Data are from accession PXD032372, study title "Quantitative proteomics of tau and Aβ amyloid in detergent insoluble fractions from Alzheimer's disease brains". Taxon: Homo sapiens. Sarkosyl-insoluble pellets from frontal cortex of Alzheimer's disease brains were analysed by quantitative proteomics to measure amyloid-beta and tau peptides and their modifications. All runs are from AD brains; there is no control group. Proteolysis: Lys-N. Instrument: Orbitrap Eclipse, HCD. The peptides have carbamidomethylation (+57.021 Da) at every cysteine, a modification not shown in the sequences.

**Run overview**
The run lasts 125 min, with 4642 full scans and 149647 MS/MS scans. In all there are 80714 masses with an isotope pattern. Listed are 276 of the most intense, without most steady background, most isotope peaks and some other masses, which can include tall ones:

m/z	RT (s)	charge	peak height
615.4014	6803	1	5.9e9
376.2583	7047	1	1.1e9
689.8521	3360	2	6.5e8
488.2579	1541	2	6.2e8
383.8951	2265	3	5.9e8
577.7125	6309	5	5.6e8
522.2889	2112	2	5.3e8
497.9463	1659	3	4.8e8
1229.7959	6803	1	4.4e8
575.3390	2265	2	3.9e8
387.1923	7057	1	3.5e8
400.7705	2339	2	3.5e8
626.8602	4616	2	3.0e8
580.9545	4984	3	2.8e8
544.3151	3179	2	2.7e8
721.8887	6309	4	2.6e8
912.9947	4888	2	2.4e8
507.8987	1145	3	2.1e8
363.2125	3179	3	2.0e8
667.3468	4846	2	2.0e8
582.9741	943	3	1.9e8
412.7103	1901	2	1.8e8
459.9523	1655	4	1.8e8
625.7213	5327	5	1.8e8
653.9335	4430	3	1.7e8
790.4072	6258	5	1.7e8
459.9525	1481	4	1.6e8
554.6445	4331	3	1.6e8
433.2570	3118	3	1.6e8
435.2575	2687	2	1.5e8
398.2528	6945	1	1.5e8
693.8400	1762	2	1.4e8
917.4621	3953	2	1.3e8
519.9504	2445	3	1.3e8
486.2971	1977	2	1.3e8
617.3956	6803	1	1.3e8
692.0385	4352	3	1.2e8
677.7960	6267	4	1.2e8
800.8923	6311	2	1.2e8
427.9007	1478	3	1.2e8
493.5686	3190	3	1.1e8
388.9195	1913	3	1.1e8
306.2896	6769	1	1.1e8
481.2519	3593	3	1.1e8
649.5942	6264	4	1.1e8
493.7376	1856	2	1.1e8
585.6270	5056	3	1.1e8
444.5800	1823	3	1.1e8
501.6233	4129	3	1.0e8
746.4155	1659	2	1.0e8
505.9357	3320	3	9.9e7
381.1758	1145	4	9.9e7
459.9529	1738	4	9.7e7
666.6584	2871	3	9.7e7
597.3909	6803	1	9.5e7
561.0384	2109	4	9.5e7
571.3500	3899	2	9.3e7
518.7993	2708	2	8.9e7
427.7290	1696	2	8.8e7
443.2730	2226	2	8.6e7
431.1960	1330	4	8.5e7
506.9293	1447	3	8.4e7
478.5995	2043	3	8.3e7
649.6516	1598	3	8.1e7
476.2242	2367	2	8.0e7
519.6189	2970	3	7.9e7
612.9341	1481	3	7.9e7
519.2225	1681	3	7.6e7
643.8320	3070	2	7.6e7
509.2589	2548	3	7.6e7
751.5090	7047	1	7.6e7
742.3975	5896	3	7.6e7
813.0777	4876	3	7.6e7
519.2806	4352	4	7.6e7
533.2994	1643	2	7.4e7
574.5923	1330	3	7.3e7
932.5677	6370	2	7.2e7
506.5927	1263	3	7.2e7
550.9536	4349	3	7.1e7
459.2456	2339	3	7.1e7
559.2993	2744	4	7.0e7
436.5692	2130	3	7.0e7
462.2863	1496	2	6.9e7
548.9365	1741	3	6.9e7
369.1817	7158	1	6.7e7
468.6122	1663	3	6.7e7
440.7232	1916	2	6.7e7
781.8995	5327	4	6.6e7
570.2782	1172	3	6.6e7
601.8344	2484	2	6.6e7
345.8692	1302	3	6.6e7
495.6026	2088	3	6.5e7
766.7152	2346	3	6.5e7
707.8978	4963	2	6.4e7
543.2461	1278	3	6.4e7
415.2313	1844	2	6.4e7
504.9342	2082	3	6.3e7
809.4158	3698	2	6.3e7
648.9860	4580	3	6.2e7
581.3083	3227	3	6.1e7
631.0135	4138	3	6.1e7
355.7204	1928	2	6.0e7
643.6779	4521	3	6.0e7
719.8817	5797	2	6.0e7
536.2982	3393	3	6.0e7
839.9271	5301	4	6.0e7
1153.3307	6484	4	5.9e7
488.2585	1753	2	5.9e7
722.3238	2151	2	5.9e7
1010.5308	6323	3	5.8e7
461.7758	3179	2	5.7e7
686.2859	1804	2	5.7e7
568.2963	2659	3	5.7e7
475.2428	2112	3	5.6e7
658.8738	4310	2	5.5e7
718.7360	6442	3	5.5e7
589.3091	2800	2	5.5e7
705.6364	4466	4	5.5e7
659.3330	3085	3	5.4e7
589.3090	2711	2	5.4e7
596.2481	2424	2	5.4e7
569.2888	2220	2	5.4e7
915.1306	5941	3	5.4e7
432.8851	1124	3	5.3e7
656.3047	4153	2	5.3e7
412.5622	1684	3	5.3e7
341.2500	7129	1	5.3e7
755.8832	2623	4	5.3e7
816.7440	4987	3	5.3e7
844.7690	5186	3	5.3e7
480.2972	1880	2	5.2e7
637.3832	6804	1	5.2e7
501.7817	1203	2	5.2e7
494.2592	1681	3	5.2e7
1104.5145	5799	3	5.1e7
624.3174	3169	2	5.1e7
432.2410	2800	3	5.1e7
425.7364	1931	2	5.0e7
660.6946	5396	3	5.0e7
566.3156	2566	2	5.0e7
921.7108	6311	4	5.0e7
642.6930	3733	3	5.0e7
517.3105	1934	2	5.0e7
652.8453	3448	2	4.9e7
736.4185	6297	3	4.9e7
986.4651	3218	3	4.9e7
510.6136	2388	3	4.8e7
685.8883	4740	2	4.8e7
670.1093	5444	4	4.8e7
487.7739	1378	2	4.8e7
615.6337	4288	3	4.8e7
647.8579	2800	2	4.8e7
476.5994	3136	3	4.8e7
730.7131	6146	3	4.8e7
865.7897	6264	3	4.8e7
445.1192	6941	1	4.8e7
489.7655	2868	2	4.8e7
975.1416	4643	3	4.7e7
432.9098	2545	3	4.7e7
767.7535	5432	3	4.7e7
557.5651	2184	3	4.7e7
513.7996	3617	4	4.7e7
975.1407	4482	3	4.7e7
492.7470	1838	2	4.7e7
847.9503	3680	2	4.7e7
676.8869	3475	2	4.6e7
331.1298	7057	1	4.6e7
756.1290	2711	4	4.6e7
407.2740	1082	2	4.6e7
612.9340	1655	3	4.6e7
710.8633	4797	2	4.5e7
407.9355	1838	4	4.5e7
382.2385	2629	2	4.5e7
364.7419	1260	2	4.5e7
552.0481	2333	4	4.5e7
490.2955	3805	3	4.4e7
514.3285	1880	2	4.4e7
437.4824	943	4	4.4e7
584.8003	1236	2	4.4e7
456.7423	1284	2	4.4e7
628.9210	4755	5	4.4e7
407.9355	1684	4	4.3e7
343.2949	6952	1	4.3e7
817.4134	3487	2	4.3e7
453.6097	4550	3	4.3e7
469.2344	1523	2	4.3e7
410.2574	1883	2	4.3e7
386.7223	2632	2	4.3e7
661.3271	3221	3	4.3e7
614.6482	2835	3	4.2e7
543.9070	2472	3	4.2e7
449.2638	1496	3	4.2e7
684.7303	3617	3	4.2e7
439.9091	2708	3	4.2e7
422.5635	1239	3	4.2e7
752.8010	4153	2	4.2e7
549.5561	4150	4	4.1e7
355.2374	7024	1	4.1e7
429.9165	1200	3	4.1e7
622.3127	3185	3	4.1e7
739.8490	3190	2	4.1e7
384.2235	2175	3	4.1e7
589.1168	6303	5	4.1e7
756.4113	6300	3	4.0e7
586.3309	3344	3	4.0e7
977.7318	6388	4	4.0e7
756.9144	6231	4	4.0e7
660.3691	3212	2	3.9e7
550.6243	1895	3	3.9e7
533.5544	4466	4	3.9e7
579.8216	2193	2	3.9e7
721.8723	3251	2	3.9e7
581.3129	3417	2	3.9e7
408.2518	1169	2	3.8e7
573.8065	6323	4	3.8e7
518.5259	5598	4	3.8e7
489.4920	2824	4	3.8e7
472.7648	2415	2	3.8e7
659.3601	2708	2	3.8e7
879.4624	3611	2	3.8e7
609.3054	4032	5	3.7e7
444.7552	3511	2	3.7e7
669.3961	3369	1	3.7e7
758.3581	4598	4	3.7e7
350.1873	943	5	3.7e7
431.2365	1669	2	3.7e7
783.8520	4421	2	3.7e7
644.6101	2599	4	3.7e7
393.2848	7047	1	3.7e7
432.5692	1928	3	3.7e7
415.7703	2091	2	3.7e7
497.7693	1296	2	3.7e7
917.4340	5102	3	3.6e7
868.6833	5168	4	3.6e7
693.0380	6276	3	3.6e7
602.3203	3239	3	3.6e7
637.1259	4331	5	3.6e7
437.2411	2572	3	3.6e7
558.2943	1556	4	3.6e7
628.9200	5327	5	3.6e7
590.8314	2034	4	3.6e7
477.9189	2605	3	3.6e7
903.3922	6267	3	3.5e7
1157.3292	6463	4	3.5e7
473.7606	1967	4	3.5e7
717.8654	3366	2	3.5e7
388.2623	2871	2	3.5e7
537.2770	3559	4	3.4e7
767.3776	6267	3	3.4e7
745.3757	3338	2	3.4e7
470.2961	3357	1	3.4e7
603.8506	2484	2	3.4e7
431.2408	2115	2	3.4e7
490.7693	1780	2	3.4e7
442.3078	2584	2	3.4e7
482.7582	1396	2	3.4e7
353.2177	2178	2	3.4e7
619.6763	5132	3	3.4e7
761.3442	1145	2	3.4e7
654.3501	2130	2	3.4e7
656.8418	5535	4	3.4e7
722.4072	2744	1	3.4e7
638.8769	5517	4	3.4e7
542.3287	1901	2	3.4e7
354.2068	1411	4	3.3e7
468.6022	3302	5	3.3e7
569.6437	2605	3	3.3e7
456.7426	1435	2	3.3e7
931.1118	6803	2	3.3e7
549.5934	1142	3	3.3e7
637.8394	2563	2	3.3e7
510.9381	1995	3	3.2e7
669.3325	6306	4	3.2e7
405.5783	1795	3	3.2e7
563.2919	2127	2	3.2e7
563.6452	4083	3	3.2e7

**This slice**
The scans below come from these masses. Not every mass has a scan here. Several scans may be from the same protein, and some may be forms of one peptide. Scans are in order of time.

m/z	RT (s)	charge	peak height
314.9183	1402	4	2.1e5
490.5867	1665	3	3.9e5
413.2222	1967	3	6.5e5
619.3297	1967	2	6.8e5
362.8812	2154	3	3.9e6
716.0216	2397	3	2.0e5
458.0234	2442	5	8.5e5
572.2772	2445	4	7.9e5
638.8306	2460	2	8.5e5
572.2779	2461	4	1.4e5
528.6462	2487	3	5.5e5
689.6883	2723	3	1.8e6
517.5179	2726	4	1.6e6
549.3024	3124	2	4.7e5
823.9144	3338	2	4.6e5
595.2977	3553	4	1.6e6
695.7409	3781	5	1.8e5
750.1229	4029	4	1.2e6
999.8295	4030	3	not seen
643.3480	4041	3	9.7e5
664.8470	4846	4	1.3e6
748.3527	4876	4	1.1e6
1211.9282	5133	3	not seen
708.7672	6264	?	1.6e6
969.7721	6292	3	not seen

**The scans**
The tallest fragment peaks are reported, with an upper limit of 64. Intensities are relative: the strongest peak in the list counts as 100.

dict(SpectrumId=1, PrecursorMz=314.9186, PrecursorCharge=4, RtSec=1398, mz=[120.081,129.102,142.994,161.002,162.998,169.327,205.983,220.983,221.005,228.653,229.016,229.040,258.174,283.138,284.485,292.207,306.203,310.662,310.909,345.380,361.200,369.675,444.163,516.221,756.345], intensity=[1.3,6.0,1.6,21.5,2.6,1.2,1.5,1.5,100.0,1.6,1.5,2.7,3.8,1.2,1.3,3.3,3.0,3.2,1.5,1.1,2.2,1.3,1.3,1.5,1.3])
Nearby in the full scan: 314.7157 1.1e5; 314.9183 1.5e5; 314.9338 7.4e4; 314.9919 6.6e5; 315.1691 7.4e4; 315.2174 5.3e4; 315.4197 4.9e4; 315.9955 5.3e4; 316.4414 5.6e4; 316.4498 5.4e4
Explained peaks: 361.200 (y(2)), 756.345 (y(5)), 129.102 (b(2) 2+), 369.675 (y(5)-H2O 2+), 310.662 (p-NH3 4+), 120.081 (immonium F)
Candidate: KKPFEEHWR
Assignment confidence: probable
Alternatives: none close
Protein: Succinate dehydrogenase [ubiquinone] flavoprotein subunit, mitochondrial (SDHA, P31040)

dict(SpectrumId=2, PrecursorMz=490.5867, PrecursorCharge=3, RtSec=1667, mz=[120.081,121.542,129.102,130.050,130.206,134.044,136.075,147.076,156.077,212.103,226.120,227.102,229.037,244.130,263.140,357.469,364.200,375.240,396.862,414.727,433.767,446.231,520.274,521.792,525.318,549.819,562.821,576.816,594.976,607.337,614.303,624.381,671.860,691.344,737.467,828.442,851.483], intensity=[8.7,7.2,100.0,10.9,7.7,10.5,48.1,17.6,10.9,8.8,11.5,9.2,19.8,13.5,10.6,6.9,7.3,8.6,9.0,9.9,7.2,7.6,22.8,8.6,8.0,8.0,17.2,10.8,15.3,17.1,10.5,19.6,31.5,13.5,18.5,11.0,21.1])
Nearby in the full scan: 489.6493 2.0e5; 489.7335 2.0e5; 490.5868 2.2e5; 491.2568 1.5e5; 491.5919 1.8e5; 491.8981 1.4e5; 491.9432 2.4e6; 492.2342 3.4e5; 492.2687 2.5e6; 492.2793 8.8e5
Explained peaks: 134.044 (y(1)), 828.442 (b(7)), 414.727 (b(7) 2+), 520.274 (b(9) 2+), 576.816 (b(10) 2+), 136.075 (immonium Y)
Candidate: KGYRSVHPNLPSD
Assignment confidence: probable
Alternatives: none close
Protein: Sorbin and SH3 domain-containing protein 1 (SORBS1, Q9BX66)

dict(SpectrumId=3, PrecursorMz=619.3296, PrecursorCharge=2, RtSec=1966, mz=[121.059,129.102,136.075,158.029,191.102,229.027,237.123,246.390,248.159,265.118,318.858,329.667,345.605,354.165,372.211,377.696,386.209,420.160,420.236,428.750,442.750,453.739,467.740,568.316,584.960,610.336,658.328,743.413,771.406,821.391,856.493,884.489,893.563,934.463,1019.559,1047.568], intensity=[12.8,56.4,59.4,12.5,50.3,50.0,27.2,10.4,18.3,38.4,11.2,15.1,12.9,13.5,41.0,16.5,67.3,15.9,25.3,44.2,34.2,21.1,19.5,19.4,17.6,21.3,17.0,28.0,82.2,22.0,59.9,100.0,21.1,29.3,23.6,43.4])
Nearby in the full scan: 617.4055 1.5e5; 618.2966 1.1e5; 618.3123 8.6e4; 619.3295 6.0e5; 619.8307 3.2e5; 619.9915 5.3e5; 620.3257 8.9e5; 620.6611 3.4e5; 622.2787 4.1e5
Explained peaks: 191.102 (y(2)), 354.165 (y(3)), 658.328 (b(6)), 329.667 (b(6) 2+), 771.406 (b(7)), 386.209 (b(7) 2+), 884.489 (b(8)), 442.750 (b(8) 2+), 1047.568 (b(9)), 377.696 (b(7)-NH3 2+), 743.413 (a(7)), 856.493 (a(8)), 1019.559 (a(9)), 237.123 (int YT-CO), 265.118 (int YT), 136.075 (immonium Y)
Candidate: KRDGSNIIYTA
Assignment confidence: probable
Alternatives: none close
Protein: DnaJ homolog subfamily B member 4 (DNAJB4, Q9UDY4)

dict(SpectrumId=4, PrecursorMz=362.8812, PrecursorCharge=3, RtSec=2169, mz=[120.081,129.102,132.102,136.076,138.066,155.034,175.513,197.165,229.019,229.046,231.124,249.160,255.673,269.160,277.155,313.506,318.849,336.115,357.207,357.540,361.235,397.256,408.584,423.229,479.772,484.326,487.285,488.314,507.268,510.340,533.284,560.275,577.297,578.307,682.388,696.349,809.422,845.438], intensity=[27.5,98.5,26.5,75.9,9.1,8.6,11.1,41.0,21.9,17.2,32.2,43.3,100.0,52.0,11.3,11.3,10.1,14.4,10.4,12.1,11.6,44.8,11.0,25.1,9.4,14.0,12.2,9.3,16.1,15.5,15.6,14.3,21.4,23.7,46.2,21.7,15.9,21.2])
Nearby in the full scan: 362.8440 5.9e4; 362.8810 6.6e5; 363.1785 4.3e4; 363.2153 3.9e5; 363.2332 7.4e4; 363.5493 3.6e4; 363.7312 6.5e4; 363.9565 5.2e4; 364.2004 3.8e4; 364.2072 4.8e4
Explained peaks: 132.102 (y(1)), 269.160 (y(2)), 397.256 (y(3)), 510.340 (y(4)), 255.673 (y(4) 2+), 682.388 (y(6)), 423.229 (y(7) 2+), 479.772 (y(8) 2+), 577.297 (b(5)), 560.275 (b(5)-NH3), 357.207 (p-NH3 3+), 249.160 (int LY-CO), 277.155 (int LY), 136.076 (immonium Y), 357.540 (p-NH3 3+ M+1)
Candidate: KLYGDLKHL
Assignment confidence: secure
Alternatives: none close
Protein: Succinate dehydrogenase [ubiquinone] flavoprotein subunit, mitochondrial (SDHA, P31040)

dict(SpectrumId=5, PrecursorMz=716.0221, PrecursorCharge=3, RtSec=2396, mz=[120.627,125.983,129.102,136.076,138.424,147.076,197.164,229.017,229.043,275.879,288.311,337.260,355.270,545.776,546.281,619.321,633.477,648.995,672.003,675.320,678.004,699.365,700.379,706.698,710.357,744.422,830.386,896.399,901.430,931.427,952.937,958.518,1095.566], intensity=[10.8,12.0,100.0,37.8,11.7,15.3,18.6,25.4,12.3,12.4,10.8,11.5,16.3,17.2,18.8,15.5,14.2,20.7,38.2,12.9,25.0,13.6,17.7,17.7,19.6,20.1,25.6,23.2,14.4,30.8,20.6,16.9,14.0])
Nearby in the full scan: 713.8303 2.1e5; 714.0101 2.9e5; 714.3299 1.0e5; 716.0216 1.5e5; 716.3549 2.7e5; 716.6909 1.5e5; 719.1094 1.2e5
Explained peaks: 830.386 (y(7)), 931.427 (y(8)), 896.399 (y(16) 2+), 952.937 (y(17) 2+), 355.270 (b(3)), 744.422 (b(7)), 958.518 (b(9)), 337.260 (b(3)-H2O)
Candidate: KLISSSQVDQETGFNRHEA
Assignment confidence: probable
Alternatives: none close
Protein: E3 ubiquitin-protein ligase Praja-2 (PJA2, O43164)

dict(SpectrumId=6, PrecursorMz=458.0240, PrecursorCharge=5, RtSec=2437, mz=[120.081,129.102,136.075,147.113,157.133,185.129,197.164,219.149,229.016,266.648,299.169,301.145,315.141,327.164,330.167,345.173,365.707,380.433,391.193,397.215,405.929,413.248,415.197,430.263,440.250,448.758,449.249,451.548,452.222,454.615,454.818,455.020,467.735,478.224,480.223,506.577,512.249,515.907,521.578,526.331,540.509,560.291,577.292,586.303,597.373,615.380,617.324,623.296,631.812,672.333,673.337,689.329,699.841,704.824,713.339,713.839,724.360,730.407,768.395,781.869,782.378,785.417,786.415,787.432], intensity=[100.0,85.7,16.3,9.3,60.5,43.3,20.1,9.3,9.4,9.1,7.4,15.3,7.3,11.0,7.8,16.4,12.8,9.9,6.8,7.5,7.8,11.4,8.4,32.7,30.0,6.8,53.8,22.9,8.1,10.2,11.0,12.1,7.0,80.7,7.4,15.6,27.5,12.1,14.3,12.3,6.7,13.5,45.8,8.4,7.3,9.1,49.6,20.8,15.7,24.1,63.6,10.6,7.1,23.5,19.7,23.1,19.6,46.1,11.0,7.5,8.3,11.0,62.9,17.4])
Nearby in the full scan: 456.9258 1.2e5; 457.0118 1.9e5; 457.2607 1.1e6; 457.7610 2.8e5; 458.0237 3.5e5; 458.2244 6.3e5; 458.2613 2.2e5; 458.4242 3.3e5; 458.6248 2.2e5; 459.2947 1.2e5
Explained peaks: 391.193 (y(3)), 478.224 (y(4)), 577.292 (y(5)), 724.360 (y(6)), 451.548 (y(11) 3+), 467.735 (b(7) 2+), 631.812 (b(10) 2+), 713.339 (b(11) 2+), 781.869 (b(12) 2+), 521.578 (b(12) 3+), 397.215 (b(3)-NH3), 689.329 (b(5)-NH3), 623.296 (b(10)-NH3 2+), 704.824 (b(11)-NH3 2+), 454.615 (p-NH3 5+), 120.081 (immonium F), 136.075 (immonium Y), 454.818 (p-NH3 5+ M+1), 455.020 (p-NH3 5+ M+2), 713.839 (b(11) 2+ M+1), 782.378 (b(12) 2+ M+1)
Candidate: KREYEIDGRDYHFVSSRE
Assignment confidence: probable
Alternatives: none close
Protein: Disks large homolog 4 (DLG4, P78352)

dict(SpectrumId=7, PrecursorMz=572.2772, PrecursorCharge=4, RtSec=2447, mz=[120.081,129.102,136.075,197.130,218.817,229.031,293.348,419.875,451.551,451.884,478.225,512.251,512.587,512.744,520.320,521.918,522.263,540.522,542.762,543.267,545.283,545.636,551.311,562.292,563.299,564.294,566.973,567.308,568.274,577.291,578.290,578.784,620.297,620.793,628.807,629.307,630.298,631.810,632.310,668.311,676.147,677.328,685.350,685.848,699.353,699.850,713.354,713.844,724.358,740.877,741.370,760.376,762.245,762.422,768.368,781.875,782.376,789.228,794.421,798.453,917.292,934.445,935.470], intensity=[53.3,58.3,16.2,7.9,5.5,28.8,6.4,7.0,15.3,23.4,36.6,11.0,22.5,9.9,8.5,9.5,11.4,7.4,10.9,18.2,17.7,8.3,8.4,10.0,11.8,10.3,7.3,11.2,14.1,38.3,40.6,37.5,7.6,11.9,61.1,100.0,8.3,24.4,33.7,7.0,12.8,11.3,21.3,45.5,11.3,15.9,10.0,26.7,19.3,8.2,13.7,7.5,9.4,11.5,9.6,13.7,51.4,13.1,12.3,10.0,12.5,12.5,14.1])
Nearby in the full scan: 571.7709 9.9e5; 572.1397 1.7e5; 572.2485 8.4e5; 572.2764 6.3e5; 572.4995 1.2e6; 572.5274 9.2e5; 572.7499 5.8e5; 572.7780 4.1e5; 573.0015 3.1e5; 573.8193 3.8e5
Same neutral mass as scan 6, at another charge and at about the same time. Shared peaks include scan 6's b(10) 2+, b(11) 2+, b(12) 2+, y(4), y(5), y(6) and y(11) 3+.
Explained peaks: 478.225 (y(4)), 577.291 (y(5)), 724.358 (y(6)), 512.744 (y(8) 2+), 451.551 (y(11) 3+), 934.445 (b(7)), 631.810 (b(10) 2+), 713.354 (b(11) 2+), 781.875 (b(12) 2+), 668.311 (y(11)-NH3 2+), 782.376 (y(13)-NH3 2+), 120.081 (immonium F), 136.075 (immonium Y), 451.884 (y(11) 3+ M+1), 632.310 (b(10) 2+ M+1)
Candidate: KREYEIDGRDYHFVSSRE
Assignment confidence: probable
Alternatives: none close
Protein: Disks large homolog 4 (DLG4, P78352)

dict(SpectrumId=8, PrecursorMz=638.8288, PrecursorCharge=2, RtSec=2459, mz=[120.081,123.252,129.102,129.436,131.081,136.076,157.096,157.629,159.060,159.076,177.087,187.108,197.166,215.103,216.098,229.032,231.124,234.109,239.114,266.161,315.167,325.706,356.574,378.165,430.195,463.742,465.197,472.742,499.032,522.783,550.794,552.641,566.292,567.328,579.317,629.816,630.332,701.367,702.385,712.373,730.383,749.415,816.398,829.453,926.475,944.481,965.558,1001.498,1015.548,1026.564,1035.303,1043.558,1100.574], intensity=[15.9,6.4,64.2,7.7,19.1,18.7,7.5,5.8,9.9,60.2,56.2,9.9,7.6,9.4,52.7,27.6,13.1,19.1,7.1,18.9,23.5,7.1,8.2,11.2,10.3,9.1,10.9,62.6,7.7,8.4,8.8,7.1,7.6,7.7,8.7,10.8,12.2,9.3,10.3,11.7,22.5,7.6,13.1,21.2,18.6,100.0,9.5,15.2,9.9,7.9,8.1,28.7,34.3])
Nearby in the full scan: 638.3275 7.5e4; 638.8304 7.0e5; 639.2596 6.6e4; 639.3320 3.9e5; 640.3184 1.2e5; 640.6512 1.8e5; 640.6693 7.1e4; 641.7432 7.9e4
Explained peaks: 177.087 (y(2)), 234.109 (y(3)), 266.161 (b(2)), 567.328 (b(5)), 730.383 (b(6)), 829.453 (b(7)), 944.481 (b(8)), 472.742 (b(8) 2+), 1043.558 (b(9)), 1100.574 (b(10)), 550.794 (b(10) 2+), 159.076 (y(2)-H2O), 216.098 (y(3)-H2O), 315.167 (y(4)-H2O), 430.195 (y(5)-H2O), 712.373 (b(6)-H2O), 926.475 (b(8)-H2O), 463.742 (b(8)-H2O 2+), 629.816 (p-H2O 2+), 129.102 (int VG-CO), 157.096 (int VG), 187.108 (int VD-CO), 215.103 (int VD), 239.114 (int HT), 378.165 (int YVD), 465.197 (int SYVD), 136.076 (immonium Y)
Candidate: KHTLSYVDVGTG
Assignment confidence: secure
Alternatives: none close
Protein: Succinate dehydrogenase [ubiquinone] flavoprotein subunit, mitochondrial (SDHA, P31040)

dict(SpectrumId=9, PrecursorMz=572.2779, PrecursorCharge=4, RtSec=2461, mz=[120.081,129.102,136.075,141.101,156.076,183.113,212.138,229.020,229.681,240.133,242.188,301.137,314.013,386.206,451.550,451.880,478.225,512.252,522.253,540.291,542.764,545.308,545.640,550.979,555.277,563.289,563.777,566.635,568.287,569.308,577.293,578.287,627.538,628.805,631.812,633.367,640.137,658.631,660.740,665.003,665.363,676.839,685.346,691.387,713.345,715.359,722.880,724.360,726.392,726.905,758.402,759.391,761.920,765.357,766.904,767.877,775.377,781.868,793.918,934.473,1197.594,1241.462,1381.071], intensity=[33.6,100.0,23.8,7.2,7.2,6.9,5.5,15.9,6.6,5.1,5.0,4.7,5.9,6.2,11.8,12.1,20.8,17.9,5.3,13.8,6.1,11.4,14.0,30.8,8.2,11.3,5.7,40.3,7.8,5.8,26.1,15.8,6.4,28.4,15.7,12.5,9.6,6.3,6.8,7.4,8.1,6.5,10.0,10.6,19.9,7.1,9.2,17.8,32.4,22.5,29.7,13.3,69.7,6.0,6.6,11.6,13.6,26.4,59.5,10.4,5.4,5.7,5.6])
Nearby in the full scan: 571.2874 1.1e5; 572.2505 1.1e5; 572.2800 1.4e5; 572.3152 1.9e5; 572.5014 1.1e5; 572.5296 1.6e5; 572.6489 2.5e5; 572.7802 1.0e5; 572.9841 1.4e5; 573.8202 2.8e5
The same neutral mass as scan 6, in a different charge state and at about the same time. Recurring here: that scan's b(10) 2+, b(11) 2+, b(12) 2+, y(4), y(5), y(6) and y(11) 3+.
Explained peaks: 478.225 (y(4)), 577.293 (y(5)), 724.360 (y(6)), 451.550 (y(11) 3+), 934.473 (b(7)), 631.812 (b(10) 2+), 713.345 (b(11) 2+), 781.868 (b(12) 2+), 120.081 (immonium F), 136.075 (immonium Y), 451.880 (y(11) 3+ M+1)
Candidate: KREYEIDGRDYHFVSSRE
Assignment confidence: probable
Alternatives: none close
Protein: Disks large homolog 4 (DLG4, P78352)

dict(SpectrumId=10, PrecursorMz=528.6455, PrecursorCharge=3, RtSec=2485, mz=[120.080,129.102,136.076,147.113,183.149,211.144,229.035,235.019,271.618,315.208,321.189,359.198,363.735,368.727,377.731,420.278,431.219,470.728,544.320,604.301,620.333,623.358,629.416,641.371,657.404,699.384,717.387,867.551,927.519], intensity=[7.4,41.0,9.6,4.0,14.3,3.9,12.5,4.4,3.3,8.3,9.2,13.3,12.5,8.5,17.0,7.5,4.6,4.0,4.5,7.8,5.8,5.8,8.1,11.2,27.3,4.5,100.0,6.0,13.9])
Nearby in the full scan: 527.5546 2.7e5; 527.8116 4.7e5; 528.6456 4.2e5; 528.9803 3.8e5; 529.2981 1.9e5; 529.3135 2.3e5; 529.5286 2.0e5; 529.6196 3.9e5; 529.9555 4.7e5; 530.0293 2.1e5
Explained peaks: 620.333 (y(6)), 717.387 (y(7)), 359.198 (y(7) 2+), 927.519 (y(9)), 544.320 (b(5)), 657.404 (b(6)), 377.731 (b(7) 2+), 699.384 (y(7)-H2O), 368.727 (b(7)-H2O 2+), 183.149 (int LP-CO), 211.144 (int LP)
Candidate: KRSATLPLPARSSSL
Assignment confidence: probable
Alternatives: none close
Protein: Sorbin and SH3 domain-containing protein 1 (SORBS1, Q9BX66)

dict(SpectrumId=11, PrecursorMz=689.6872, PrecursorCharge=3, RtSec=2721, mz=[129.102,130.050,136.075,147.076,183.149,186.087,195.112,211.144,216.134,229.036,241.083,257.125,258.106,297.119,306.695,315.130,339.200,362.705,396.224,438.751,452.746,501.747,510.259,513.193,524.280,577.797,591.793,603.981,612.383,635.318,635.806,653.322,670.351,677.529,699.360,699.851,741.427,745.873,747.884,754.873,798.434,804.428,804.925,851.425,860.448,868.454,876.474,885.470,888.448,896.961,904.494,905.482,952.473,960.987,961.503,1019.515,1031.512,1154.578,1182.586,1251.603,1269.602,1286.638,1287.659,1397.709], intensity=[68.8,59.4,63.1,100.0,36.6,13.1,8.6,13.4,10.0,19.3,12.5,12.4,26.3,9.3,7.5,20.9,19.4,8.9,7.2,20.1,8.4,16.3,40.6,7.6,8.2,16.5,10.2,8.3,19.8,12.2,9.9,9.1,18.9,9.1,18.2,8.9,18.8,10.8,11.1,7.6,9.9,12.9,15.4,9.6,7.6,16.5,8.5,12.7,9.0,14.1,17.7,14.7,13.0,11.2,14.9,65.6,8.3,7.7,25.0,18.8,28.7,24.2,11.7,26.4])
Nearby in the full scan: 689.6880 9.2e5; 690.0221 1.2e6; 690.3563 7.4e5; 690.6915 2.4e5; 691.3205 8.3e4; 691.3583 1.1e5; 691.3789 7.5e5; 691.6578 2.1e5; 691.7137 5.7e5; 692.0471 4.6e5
Explained peaks: 147.076 (y(1)), 670.351 (y(6)), 798.434 (y(7)), 885.470 (y(8)), 612.383 (b(5)), 306.695 (b(5) 2+), 741.427 (b(6)), 904.494 (b(7)), 452.746 (b(7) 2+), 1019.515 (b(8)), 510.259 (b(8) 2+), 1182.586 (b(9)), 591.793 (b(9) 2+), 1269.602 (b(10)), 635.318 (b(10) 2+), 1397.709 (b(11)), 699.360 (b(11) 2+), 747.884 (b(12) 2+), 804.428 (b(13) 2+), 868.454 (b(14) 2+), 896.961 (b(15) 2+), 960.987 (b(16) 2+), 130.050 (y(1)-NH3), 257.125 (y(2)-H2O), 258.106 (y(2)-NH3), 315.130 (y(3)-NH3), 653.322 (y(6)-NH3), 1031.512 (y(9)-NH3), 211.144 (b(2)-NH3), 362.705 (b(6)-NH3 2+), 501.747 (b(8)-NH3 2+), 1251.603 (b(10)-H2O), 888.448 (b(15)-NH3 2+), 952.473 (b(16)-NH3 2+), 1154.578 (a(9)), 186.087 (int QG), 216.134 (int SK), 339.200 (int PIQ), 396.224 (int PIQG), 524.280 (int PIQGQ), 136.075 (immonium Y), 804.925 (b(13) 2+ M+1)
Candidate: KVRIDEYDYSKPIQGQQ
Assignment confidence: secure
Alternatives: none close
Protein: Succinate dehydrogenase [ubiquinone] flavoprotein subunit, mitochondrial (SDHA, P31040)

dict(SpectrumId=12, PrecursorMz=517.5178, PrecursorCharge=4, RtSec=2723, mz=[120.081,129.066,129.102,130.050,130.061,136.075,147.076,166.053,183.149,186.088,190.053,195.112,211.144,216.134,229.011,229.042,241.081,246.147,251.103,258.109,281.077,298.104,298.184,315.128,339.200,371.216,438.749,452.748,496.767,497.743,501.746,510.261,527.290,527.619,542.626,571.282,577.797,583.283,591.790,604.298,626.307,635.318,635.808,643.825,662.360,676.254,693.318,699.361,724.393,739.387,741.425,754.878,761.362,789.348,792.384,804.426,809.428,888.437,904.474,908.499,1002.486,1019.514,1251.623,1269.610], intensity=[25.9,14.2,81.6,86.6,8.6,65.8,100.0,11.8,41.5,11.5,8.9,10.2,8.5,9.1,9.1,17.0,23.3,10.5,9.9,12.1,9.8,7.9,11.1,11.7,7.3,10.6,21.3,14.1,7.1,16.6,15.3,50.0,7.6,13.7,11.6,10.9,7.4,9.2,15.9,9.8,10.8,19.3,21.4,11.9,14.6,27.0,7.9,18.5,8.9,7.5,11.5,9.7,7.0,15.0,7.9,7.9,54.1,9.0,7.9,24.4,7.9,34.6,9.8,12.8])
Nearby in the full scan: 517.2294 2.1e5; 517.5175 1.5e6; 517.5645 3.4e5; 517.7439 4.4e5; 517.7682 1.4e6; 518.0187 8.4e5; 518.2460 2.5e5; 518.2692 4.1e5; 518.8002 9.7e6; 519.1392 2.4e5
The same neutral mass as scan 11, at another charge and at about the same time. Shared peaks include that scan's b(7) 2+, b(8), b(8) 2+, b(9) 2+, b(10), b(11) 2+, b(13) 2+ and y(1).
Explained peaks: 147.076 (y(1)), 741.425 (b(6)), 371.216 (b(6) 2+), 452.748 (b(7) 2+), 1019.514 (b(8)), 510.261 (b(8) 2+), 591.790 (b(9) 2+), 1269.610 (b(10)), 699.361 (b(11) 2+), 804.426 (b(13) 2+), 129.066 (y(1)-H2O), 130.050 (y(1)-NH3), 258.109 (y(2)-NH3), 315.128 (y(3)-NH3), 211.144 (b(2)-NH3), 298.184 (b(5)-NH3 2+), 724.393 (b(6)-NH3), 1002.486 (b(8)-NH3), 501.746 (b(8)-NH3 2+), 583.283 (b(9)-NH3 2+), 626.307 (b(10)-H2O 2+), 186.088 (int QG), 216.134 (int SK), 251.103 (int YS), 339.200 (int PIQ), 136.075 (immonium Y)
Candidate: KVRIDEYDYSKPIQGQQ
Assignment confidence: secure
Alternatives: none close
Protein: Succinate dehydrogenase [ubiquinone] flavoprotein subunit, mitochondrial (SDHA, P31040)

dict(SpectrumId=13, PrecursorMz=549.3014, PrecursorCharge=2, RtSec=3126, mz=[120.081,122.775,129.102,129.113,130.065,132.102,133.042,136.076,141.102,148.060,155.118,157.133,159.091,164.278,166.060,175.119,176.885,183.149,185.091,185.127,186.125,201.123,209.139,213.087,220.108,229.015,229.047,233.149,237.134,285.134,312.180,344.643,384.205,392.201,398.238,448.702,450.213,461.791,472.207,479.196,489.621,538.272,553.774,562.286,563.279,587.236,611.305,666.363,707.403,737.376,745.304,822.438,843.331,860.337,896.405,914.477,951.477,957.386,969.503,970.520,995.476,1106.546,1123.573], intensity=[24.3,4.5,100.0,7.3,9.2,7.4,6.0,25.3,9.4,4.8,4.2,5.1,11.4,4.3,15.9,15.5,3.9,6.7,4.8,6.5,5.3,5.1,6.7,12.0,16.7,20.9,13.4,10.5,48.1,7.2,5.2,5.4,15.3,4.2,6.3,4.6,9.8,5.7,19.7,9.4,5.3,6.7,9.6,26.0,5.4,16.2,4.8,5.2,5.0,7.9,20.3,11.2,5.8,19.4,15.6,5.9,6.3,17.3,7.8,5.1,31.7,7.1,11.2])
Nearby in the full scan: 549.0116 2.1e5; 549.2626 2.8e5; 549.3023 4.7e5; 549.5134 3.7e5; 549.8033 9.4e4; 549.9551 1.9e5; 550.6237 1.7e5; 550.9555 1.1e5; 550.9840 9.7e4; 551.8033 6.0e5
Explained peaks: 132.102 (y(1)), 233.149 (y(2)), 707.403 (y(6)), 822.438 (y(7)), 969.503 (y(8)), 538.272 (b(4)), 666.363 (b(5)), 951.477 (y(8)-H2O), 120.081 (immonium F)
Candidate: KFDFKAQTL
Assignment confidence: probable
Alternatives: none close
Protein: Sorbin and SH3 domain-containing protein 1 (SORBS1, Q9BX66)
Probable co-eluting peptide: KVFRQYWDIPDGTDCHR, charge 4, m/z 549.01; its peaks: 175.119 (y(1)), 312.180 (y(2)), 472.207 (y(3)), 587.236 (y(4)), 745.304 (y(6)), 957.386 (y(8)), 1123.573 (b(8))

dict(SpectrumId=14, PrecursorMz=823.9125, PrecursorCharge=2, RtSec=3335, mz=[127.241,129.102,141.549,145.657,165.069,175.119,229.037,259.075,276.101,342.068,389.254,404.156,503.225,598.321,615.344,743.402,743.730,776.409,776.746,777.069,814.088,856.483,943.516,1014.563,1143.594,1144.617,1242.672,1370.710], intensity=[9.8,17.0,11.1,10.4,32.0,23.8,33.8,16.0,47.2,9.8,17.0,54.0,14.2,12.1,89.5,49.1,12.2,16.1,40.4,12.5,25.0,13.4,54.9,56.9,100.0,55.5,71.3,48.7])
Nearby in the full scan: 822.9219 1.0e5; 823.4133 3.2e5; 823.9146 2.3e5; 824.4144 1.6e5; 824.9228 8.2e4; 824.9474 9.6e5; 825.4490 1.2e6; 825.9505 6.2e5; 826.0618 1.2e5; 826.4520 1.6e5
Explained peaks: none made
Candidate: none found

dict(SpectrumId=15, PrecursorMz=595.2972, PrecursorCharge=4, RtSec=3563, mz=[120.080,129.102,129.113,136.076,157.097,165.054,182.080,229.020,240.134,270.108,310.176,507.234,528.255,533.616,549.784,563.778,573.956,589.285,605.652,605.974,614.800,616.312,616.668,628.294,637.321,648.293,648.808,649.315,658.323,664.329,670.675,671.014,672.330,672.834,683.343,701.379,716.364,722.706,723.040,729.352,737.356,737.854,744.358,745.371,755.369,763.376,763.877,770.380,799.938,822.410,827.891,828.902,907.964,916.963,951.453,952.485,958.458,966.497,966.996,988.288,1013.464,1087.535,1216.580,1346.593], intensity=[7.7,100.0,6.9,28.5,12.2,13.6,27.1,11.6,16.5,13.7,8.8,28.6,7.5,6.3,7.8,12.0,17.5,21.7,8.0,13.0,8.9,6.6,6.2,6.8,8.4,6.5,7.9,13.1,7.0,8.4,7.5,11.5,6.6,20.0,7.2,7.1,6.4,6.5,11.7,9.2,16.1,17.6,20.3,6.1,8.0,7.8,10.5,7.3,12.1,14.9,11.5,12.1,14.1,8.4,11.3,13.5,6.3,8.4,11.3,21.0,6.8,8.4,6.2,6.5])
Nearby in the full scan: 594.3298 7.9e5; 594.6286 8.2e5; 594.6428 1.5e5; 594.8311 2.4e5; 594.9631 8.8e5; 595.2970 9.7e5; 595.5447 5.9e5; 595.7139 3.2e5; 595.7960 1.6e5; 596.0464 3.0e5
Explained peaks: 182.080 (y(1)), 822.410 (y(6)), 951.453 (y(7)), 683.343 (y(11) 2+), 616.312 (b(5)), 744.358 (b(7)), 1013.464 (b(10)), 507.234 (b(10) 2+), 563.778 (b(11) 2+), 648.808 (b(13)-H2O 2+), 649.315 (b(13)-NH3 2+), 770.380 (b(15)-NH3 2+), 716.364 (a(7)), 270.108 (int PGD), 528.255 (int NERQ), 129.113 (immonium R), 136.076 (immonium Y)
Candidate: KRESDGAPGDLTSLENERQIY
Assignment confidence: probable
Alternatives: none close
Protein: Sorbin and SH3 domain-containing protein 1 (SORBS1, Q9BX66)

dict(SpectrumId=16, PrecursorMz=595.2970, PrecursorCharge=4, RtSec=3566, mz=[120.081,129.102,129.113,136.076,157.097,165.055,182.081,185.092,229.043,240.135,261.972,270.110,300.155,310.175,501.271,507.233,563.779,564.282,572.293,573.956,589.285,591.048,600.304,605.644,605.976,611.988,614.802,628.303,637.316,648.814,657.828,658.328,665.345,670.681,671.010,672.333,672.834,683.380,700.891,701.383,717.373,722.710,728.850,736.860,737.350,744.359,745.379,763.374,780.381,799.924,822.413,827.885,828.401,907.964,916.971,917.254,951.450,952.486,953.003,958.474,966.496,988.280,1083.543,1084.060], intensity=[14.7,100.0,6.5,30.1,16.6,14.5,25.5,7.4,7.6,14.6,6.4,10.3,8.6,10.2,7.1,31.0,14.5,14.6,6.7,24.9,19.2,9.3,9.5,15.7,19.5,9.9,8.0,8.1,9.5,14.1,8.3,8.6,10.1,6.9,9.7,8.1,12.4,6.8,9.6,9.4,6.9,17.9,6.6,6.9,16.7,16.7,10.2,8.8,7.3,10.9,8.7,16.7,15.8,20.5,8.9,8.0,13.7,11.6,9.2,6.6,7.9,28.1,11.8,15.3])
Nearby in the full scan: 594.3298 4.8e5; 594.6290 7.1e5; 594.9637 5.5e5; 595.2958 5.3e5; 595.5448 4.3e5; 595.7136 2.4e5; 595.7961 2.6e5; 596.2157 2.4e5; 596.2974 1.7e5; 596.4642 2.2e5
Same precursor as scan 15 and at about the same time. Shared peaks include scan 15's b(7), b(10) 2+, b(11) 2+, y(1), y(6) and y(7).
Explained peaks: 182.081 (y(1)), 822.413 (y(6)), 951.450 (y(7)), 501.271 (b(4)), 744.359 (b(7)), 300.155 (b(9) 3+), 507.233 (b(10) 2+), 563.779 (b(11) 2+), 657.828 (b(13) 2+), 648.814 (b(13)-H2O 2+), 591.048 (p-NH3 4+), 270.110 (int PGD), 129.113 (immonium R), 136.076 (immonium Y), 564.282 (b(11) 2+ M+1), 658.328 (b(13) 2+ M+1)
Candidate: KRESDGAPGDLTSLENERQIY
Assignment confidence: probable
Alternatives: none close
Protein: Sorbin and SH3 domain-containing protein 1 (SORBS1, Q9BX66)

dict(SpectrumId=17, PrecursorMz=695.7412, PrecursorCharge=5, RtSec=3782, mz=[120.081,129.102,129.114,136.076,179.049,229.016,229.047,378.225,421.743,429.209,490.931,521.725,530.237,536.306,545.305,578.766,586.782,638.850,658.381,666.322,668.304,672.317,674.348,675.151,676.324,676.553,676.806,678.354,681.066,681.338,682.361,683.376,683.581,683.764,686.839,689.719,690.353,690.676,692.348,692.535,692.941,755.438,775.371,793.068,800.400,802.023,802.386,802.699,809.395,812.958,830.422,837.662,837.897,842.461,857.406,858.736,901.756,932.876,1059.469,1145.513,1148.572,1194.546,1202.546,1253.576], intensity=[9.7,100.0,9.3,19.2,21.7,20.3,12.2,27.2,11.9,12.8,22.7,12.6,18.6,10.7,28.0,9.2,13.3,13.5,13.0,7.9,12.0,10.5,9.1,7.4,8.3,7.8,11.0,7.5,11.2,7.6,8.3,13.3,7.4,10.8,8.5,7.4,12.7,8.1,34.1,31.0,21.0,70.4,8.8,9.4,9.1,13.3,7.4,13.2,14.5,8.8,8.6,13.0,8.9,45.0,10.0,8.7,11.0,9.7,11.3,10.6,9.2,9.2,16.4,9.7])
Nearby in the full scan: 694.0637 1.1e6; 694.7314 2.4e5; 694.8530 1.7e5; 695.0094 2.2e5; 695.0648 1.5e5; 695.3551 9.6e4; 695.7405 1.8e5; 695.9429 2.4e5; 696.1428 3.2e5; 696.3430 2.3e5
Explained peaks: 545.305 (y(5)), 658.381 (y(6)), 755.438 (y(7)), 378.225 (y(7) 2+), 842.461 (y(8)), 421.743 (y(8) 2+), 536.306 (y(10) 2+), 857.406 (b(7)), 429.209 (b(7) 2+), 1059.469 (b(9)), 530.237 (b(9) 2+), 586.782 (b(10) 2+), 668.304 (b(11) 2+), 1202.546 (b(20) 2+), 802.023 (b(20) 3+), 521.725 (b(9)-NH3 2+), 692.348 (p-NH3 5+), 120.081 (immonium F), 129.114 (immonium R), 136.076 (immonium Y)
Candidate: KLNRDDDSDLYSPRYSFSEDTKSPLSVPRS
Assignment confidence: probable
Alternatives: none close
Protein: a variant or close relative of Sorbin and SH3 domain-containing protein 1 (SORBS1, Q9BX66)

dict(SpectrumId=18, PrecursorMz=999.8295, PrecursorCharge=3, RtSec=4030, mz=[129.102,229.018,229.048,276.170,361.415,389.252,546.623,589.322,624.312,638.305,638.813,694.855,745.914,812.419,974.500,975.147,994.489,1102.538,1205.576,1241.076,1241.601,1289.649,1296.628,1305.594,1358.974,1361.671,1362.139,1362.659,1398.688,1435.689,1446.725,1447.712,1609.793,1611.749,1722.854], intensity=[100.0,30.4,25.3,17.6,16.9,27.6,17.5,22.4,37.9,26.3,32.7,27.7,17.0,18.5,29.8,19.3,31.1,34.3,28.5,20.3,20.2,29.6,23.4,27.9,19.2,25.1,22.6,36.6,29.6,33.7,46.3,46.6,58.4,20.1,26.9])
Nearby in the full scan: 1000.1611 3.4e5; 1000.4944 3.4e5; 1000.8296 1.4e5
Explained peaks: 974.500 (y(9)), 1102.538 (y(10)), 1446.725 (y(14)), 1609.793 (y(15)), 1722.854 (y(16)), 1361.671 (y(25) 2+), 276.170 (b(2)), 389.252 (b(3)), 638.305 (b(11) 2+), 694.855 (b(12) 2+), 638.813 (b(11) 2+ M+1)
Candidate: KFIEAGQYNSHLYGTSVQSVREVAEQG
Assignment confidence: probable
Alternatives: none close
Protein: Disks large homolog 4 (DLG4, P78352)

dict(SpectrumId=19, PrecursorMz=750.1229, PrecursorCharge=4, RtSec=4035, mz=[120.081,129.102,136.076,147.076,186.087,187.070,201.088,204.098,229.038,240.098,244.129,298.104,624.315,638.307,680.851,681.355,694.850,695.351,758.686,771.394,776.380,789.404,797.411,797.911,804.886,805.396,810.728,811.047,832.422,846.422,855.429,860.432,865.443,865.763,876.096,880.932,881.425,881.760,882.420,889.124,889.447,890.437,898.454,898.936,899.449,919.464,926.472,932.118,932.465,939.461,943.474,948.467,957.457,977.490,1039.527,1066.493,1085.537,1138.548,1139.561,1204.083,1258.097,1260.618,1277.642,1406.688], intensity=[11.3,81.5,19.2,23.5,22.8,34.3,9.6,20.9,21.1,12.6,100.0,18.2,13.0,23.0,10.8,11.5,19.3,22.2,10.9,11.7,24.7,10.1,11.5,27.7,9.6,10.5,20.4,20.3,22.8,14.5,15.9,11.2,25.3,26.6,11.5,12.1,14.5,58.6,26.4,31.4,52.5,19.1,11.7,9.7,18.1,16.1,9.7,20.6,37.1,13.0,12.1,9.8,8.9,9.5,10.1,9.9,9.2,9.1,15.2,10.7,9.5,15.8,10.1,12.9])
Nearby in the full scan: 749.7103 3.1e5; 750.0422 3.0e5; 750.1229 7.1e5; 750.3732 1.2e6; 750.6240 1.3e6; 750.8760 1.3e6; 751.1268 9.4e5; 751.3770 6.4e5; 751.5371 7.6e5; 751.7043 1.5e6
Explained peaks: 204.098 (y(2)), 695.351 (y(13) 2+), 805.396 (y(15) 2+), 1138.548 (b(10)), 638.307 (b(11) 2+), 694.850 (b(12) 2+), 776.380 (b(13) 2+), 804.886 (b(14) 2+), 855.429 (b(15) 2+), 898.936 (b(16) 2+), 948.467 (b(17) 2+), 789.404 (b(21) 3+), 832.422 (b(22) 3+), 865.443 (b(23) 3+), 889.124 (b(24) 3+), 932.118 (b(25) 3+), 186.087 (y(2)-H2O), 187.070 (y(2)-NH3), 957.457 (y(9)-NH3), 1085.537 (y(10)-NH3), 919.464 (b(8)-H2O), 846.422 (b(15)-H2O 2+), 890.437 (b(16)-NH3 2+), 939.461 (b(17)-H2O 2+), 120.081 (immonium F), 136.076 (immonium Y)
Candidate: KFIEAGQYNSHLYGTSVQSVREVAEQG
Assignment confidence: secure
Alternatives: none close
Protein: Disks large homolog 4 (DLG4, P78352)

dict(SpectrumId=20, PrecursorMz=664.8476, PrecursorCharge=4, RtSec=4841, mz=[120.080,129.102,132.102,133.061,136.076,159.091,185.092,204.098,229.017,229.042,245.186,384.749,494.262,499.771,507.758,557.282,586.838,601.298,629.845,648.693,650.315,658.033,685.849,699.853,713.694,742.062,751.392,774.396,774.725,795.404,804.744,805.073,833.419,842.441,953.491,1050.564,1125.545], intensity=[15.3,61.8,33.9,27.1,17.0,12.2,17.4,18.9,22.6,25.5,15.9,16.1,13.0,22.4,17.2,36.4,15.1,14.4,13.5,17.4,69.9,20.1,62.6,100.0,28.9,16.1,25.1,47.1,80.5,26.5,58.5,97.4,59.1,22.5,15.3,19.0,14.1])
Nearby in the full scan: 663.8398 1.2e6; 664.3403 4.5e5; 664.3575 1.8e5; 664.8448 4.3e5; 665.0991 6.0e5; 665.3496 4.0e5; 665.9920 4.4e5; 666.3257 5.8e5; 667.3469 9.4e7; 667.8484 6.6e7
Explained peaks: 132.102 (y(1)), 245.186 (y(2)), 629.845 (y(11) 2+), 384.749 (b(6) 2+), 499.771 (b(8) 2+), 557.282 (b(9) 2+), 650.315 (b(11) 2+), 699.853 (b(12) 2+), 713.694 (b(19) 3+), 751.392 (b(20) 3+), 804.744 (b(21) 3+), 842.441 (b(22) 3+), 805.073 (b(21) 3+ M+1)
Candidate: KRVRLDDDDEGVPSSALREICLL
Assignment confidence: probable
Alternatives: none close
Protein: Cyclin-dependent kinase 5 (CDK5, Q00535)

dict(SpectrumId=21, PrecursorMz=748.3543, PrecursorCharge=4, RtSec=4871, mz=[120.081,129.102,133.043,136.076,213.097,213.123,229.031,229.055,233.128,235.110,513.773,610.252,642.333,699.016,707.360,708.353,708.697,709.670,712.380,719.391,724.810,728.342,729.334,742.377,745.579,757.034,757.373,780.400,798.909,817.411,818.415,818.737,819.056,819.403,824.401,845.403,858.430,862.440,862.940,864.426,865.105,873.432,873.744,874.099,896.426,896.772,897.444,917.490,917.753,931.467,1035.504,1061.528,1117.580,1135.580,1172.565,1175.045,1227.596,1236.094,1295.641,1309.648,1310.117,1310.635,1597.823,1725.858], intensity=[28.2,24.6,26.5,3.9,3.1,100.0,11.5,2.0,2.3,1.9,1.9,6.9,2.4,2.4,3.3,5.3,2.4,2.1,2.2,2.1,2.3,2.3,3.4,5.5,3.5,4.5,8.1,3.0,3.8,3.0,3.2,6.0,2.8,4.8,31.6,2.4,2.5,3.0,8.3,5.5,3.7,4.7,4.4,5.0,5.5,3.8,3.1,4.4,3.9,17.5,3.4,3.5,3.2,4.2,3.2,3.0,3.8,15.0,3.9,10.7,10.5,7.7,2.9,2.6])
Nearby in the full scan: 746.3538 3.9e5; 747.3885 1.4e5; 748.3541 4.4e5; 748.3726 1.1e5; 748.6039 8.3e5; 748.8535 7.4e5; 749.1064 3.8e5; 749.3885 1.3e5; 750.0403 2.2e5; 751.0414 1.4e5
Explained peaks: 213.123 (y(2)), 642.333 (b(11) 2+), 742.377 (b(13) 2+), 798.909 (b(14) 2+), 862.940 (b(15) 2+), 931.467 (b(16) 2+), 1061.528 (b(18) 2+), 757.034 (b(19) 3+), 1236.094 (b(21) 2+), 824.401 (b(21) 3+), 1309.648 (b(22) 2+), 873.432 (b(22) 3+), 1227.596 (b(21)-NH3 2+), 235.110 (int FS), 610.252 (int PYFSD), 120.081 (immonium F), 133.043 (immonium C(cam)), 136.076 (immonium Y), 757.373 (b(19) 3+ M+1)
Candidate: KCNPVQRISAEEALQHPYFSDFCPP
Assignment confidence: probable
Alternatives: none close
Protein: Cyclin-dependent kinase 5 (CDK5, Q00535)

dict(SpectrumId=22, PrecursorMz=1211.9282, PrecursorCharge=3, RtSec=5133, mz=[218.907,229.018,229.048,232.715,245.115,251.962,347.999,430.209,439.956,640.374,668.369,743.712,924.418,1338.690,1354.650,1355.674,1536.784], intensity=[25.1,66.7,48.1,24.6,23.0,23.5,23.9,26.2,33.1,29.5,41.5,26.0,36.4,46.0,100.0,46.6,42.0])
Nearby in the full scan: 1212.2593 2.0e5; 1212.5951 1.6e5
Explained peaks: 924.418 (y(8)), 1354.650 (y(12)), 668.369 (b(7)), 1338.690 (b(14)), 1536.784 (b(16)), 1355.674 (b(27) 2+), 640.374 (a(7))
Candidate: KAPSANVPQSSAISPTPEISSETPGYIYSSNFHAV
Assignment confidence: uncertain
Alternatives: none close
Protein: Sorbin and SH3 domain-containing protein 1 (SORBS1, Q9BX66), if the peptide is right

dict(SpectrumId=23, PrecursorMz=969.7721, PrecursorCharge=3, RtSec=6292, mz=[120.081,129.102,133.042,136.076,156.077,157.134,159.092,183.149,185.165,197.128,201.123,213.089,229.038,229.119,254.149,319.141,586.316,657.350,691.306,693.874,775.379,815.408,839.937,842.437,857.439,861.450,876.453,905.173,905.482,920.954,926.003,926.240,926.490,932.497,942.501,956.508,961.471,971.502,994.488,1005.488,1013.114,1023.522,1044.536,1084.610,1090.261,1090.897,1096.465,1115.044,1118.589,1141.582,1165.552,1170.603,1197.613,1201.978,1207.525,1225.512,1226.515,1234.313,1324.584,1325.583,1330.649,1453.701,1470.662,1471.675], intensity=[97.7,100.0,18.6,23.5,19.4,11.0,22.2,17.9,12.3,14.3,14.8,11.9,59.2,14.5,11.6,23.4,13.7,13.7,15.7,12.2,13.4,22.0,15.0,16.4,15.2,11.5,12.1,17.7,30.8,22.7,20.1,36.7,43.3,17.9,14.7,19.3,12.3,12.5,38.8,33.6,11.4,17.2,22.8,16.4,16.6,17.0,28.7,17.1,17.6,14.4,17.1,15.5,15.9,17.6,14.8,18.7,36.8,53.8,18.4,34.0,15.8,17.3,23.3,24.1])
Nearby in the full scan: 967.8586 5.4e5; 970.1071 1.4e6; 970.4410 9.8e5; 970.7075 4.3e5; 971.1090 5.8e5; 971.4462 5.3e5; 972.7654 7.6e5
Explained peaks: 156.077 (y(1)), 319.141 (y(2)), 1096.465 (y(9)), 1225.512 (y(10)), 1324.584 (y(11)), 876.453 (b(7)), 1005.488 (b(8)), 1470.662 (b(12)), 691.306 (b(11)-H2O 2+), 120.081 (immonium F), 133.042 (immonium C(cam)), 136.076 (immonium Y), 1471.675 (b(12) M+1)
Candidate: KLEQEFTECFSAIVEGDSFEEIYH
Assignment confidence: probable
Alternatives: none close
Protein: Disks large homolog 4 (DLG4, P78352)

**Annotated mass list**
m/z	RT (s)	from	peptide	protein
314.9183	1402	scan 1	KKPFEEHWR	SDHA
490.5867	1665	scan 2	KGYRSVHPNLPSD	SORBS1
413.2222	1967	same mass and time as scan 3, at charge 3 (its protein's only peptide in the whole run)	KRDGSNIIYTA	DNAJB4 (rests on one peptide)
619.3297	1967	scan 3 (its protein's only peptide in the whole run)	KRDGSNIIYTA	DNAJB4 (rests on one peptide)
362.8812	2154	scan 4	KLYGDLKHL	SDHA
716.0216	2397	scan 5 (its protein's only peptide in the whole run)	KLISSSQVDQETGFNRHEA	PJA2 (rests on one peptide)
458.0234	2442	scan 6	KREYEIDGRDYHFVSSRE	DLG4
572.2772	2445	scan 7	KREYEIDGRDYHFVSSRE	DLG4
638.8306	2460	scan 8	KHTLSYVDVGTG	SDHA
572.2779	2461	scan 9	KREYEIDGRDYHFVSSRE	DLG4
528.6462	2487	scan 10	KRSATLPLPARSSSL	SORBS1
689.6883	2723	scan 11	KVRIDEYDYSKPIQGQQ	SDHA
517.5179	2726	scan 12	KVRIDEYDYSKPIQGQQ	SDHA
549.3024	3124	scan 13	KFDFKAQTL	SORBS1
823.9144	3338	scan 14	not assigned	-
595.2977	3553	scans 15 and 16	KRESDGAPGDLTSLENERQIY	SORBS1
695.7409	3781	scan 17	KLNRDDDSDLYSPRYSFSEDTKSPLSVPRS	a variant or close relative of SORBS1
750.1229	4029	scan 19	KFIEAGQYNSHLYGTSVQSVREVAEQG	DLG4
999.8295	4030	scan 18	KFIEAGQYNSHLYGTSVQSVREVAEQG	DLG4
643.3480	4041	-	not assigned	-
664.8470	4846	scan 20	KRVRLDDDDEGVPSSALREICLL	CDK5
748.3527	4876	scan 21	KCNPVQRISAEEALQHPYFSDFCPP	CDK5
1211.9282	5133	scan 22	KAPSANVPQSSAISPTPEISSETPGYIYSSNFHAV (uncertain)	SORBS1, if the peptide is right
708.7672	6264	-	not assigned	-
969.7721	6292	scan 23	KLEQEFTECFSAIVEGDSFEEIYH	DLG4

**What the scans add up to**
- Scans 1, 4, 8, 11 and 12: 4 peptides of Succinate dehydrogenase [ubiquinone] flavoprotein subunit, mitochondrial (SDHA, P31040). These scans cover residues 541-549 and 598-635 of its 664 residues.
- Scans 2, 10, 13, 15, 16 and 17: 5 peptides of Sorbin and SH3 domain-containing protein 1 (SORBS1, Q9BX66) or of its close relatives. Scan 22 may belong here too.
- Scans 6, 7, 9, 18, 19 and 23: 3 peptides of Disks large homolog 4 (DLG4, P78352). These scans cover residues 570-587, 597-623 and 679-702 of its 724 residues.
- Scans 20 and 21: 2 peptides of Cyclin-dependent kinase 5 (CDK5, Q00535). These scans cover residues 33-55 and 268-292 of its 292 residues.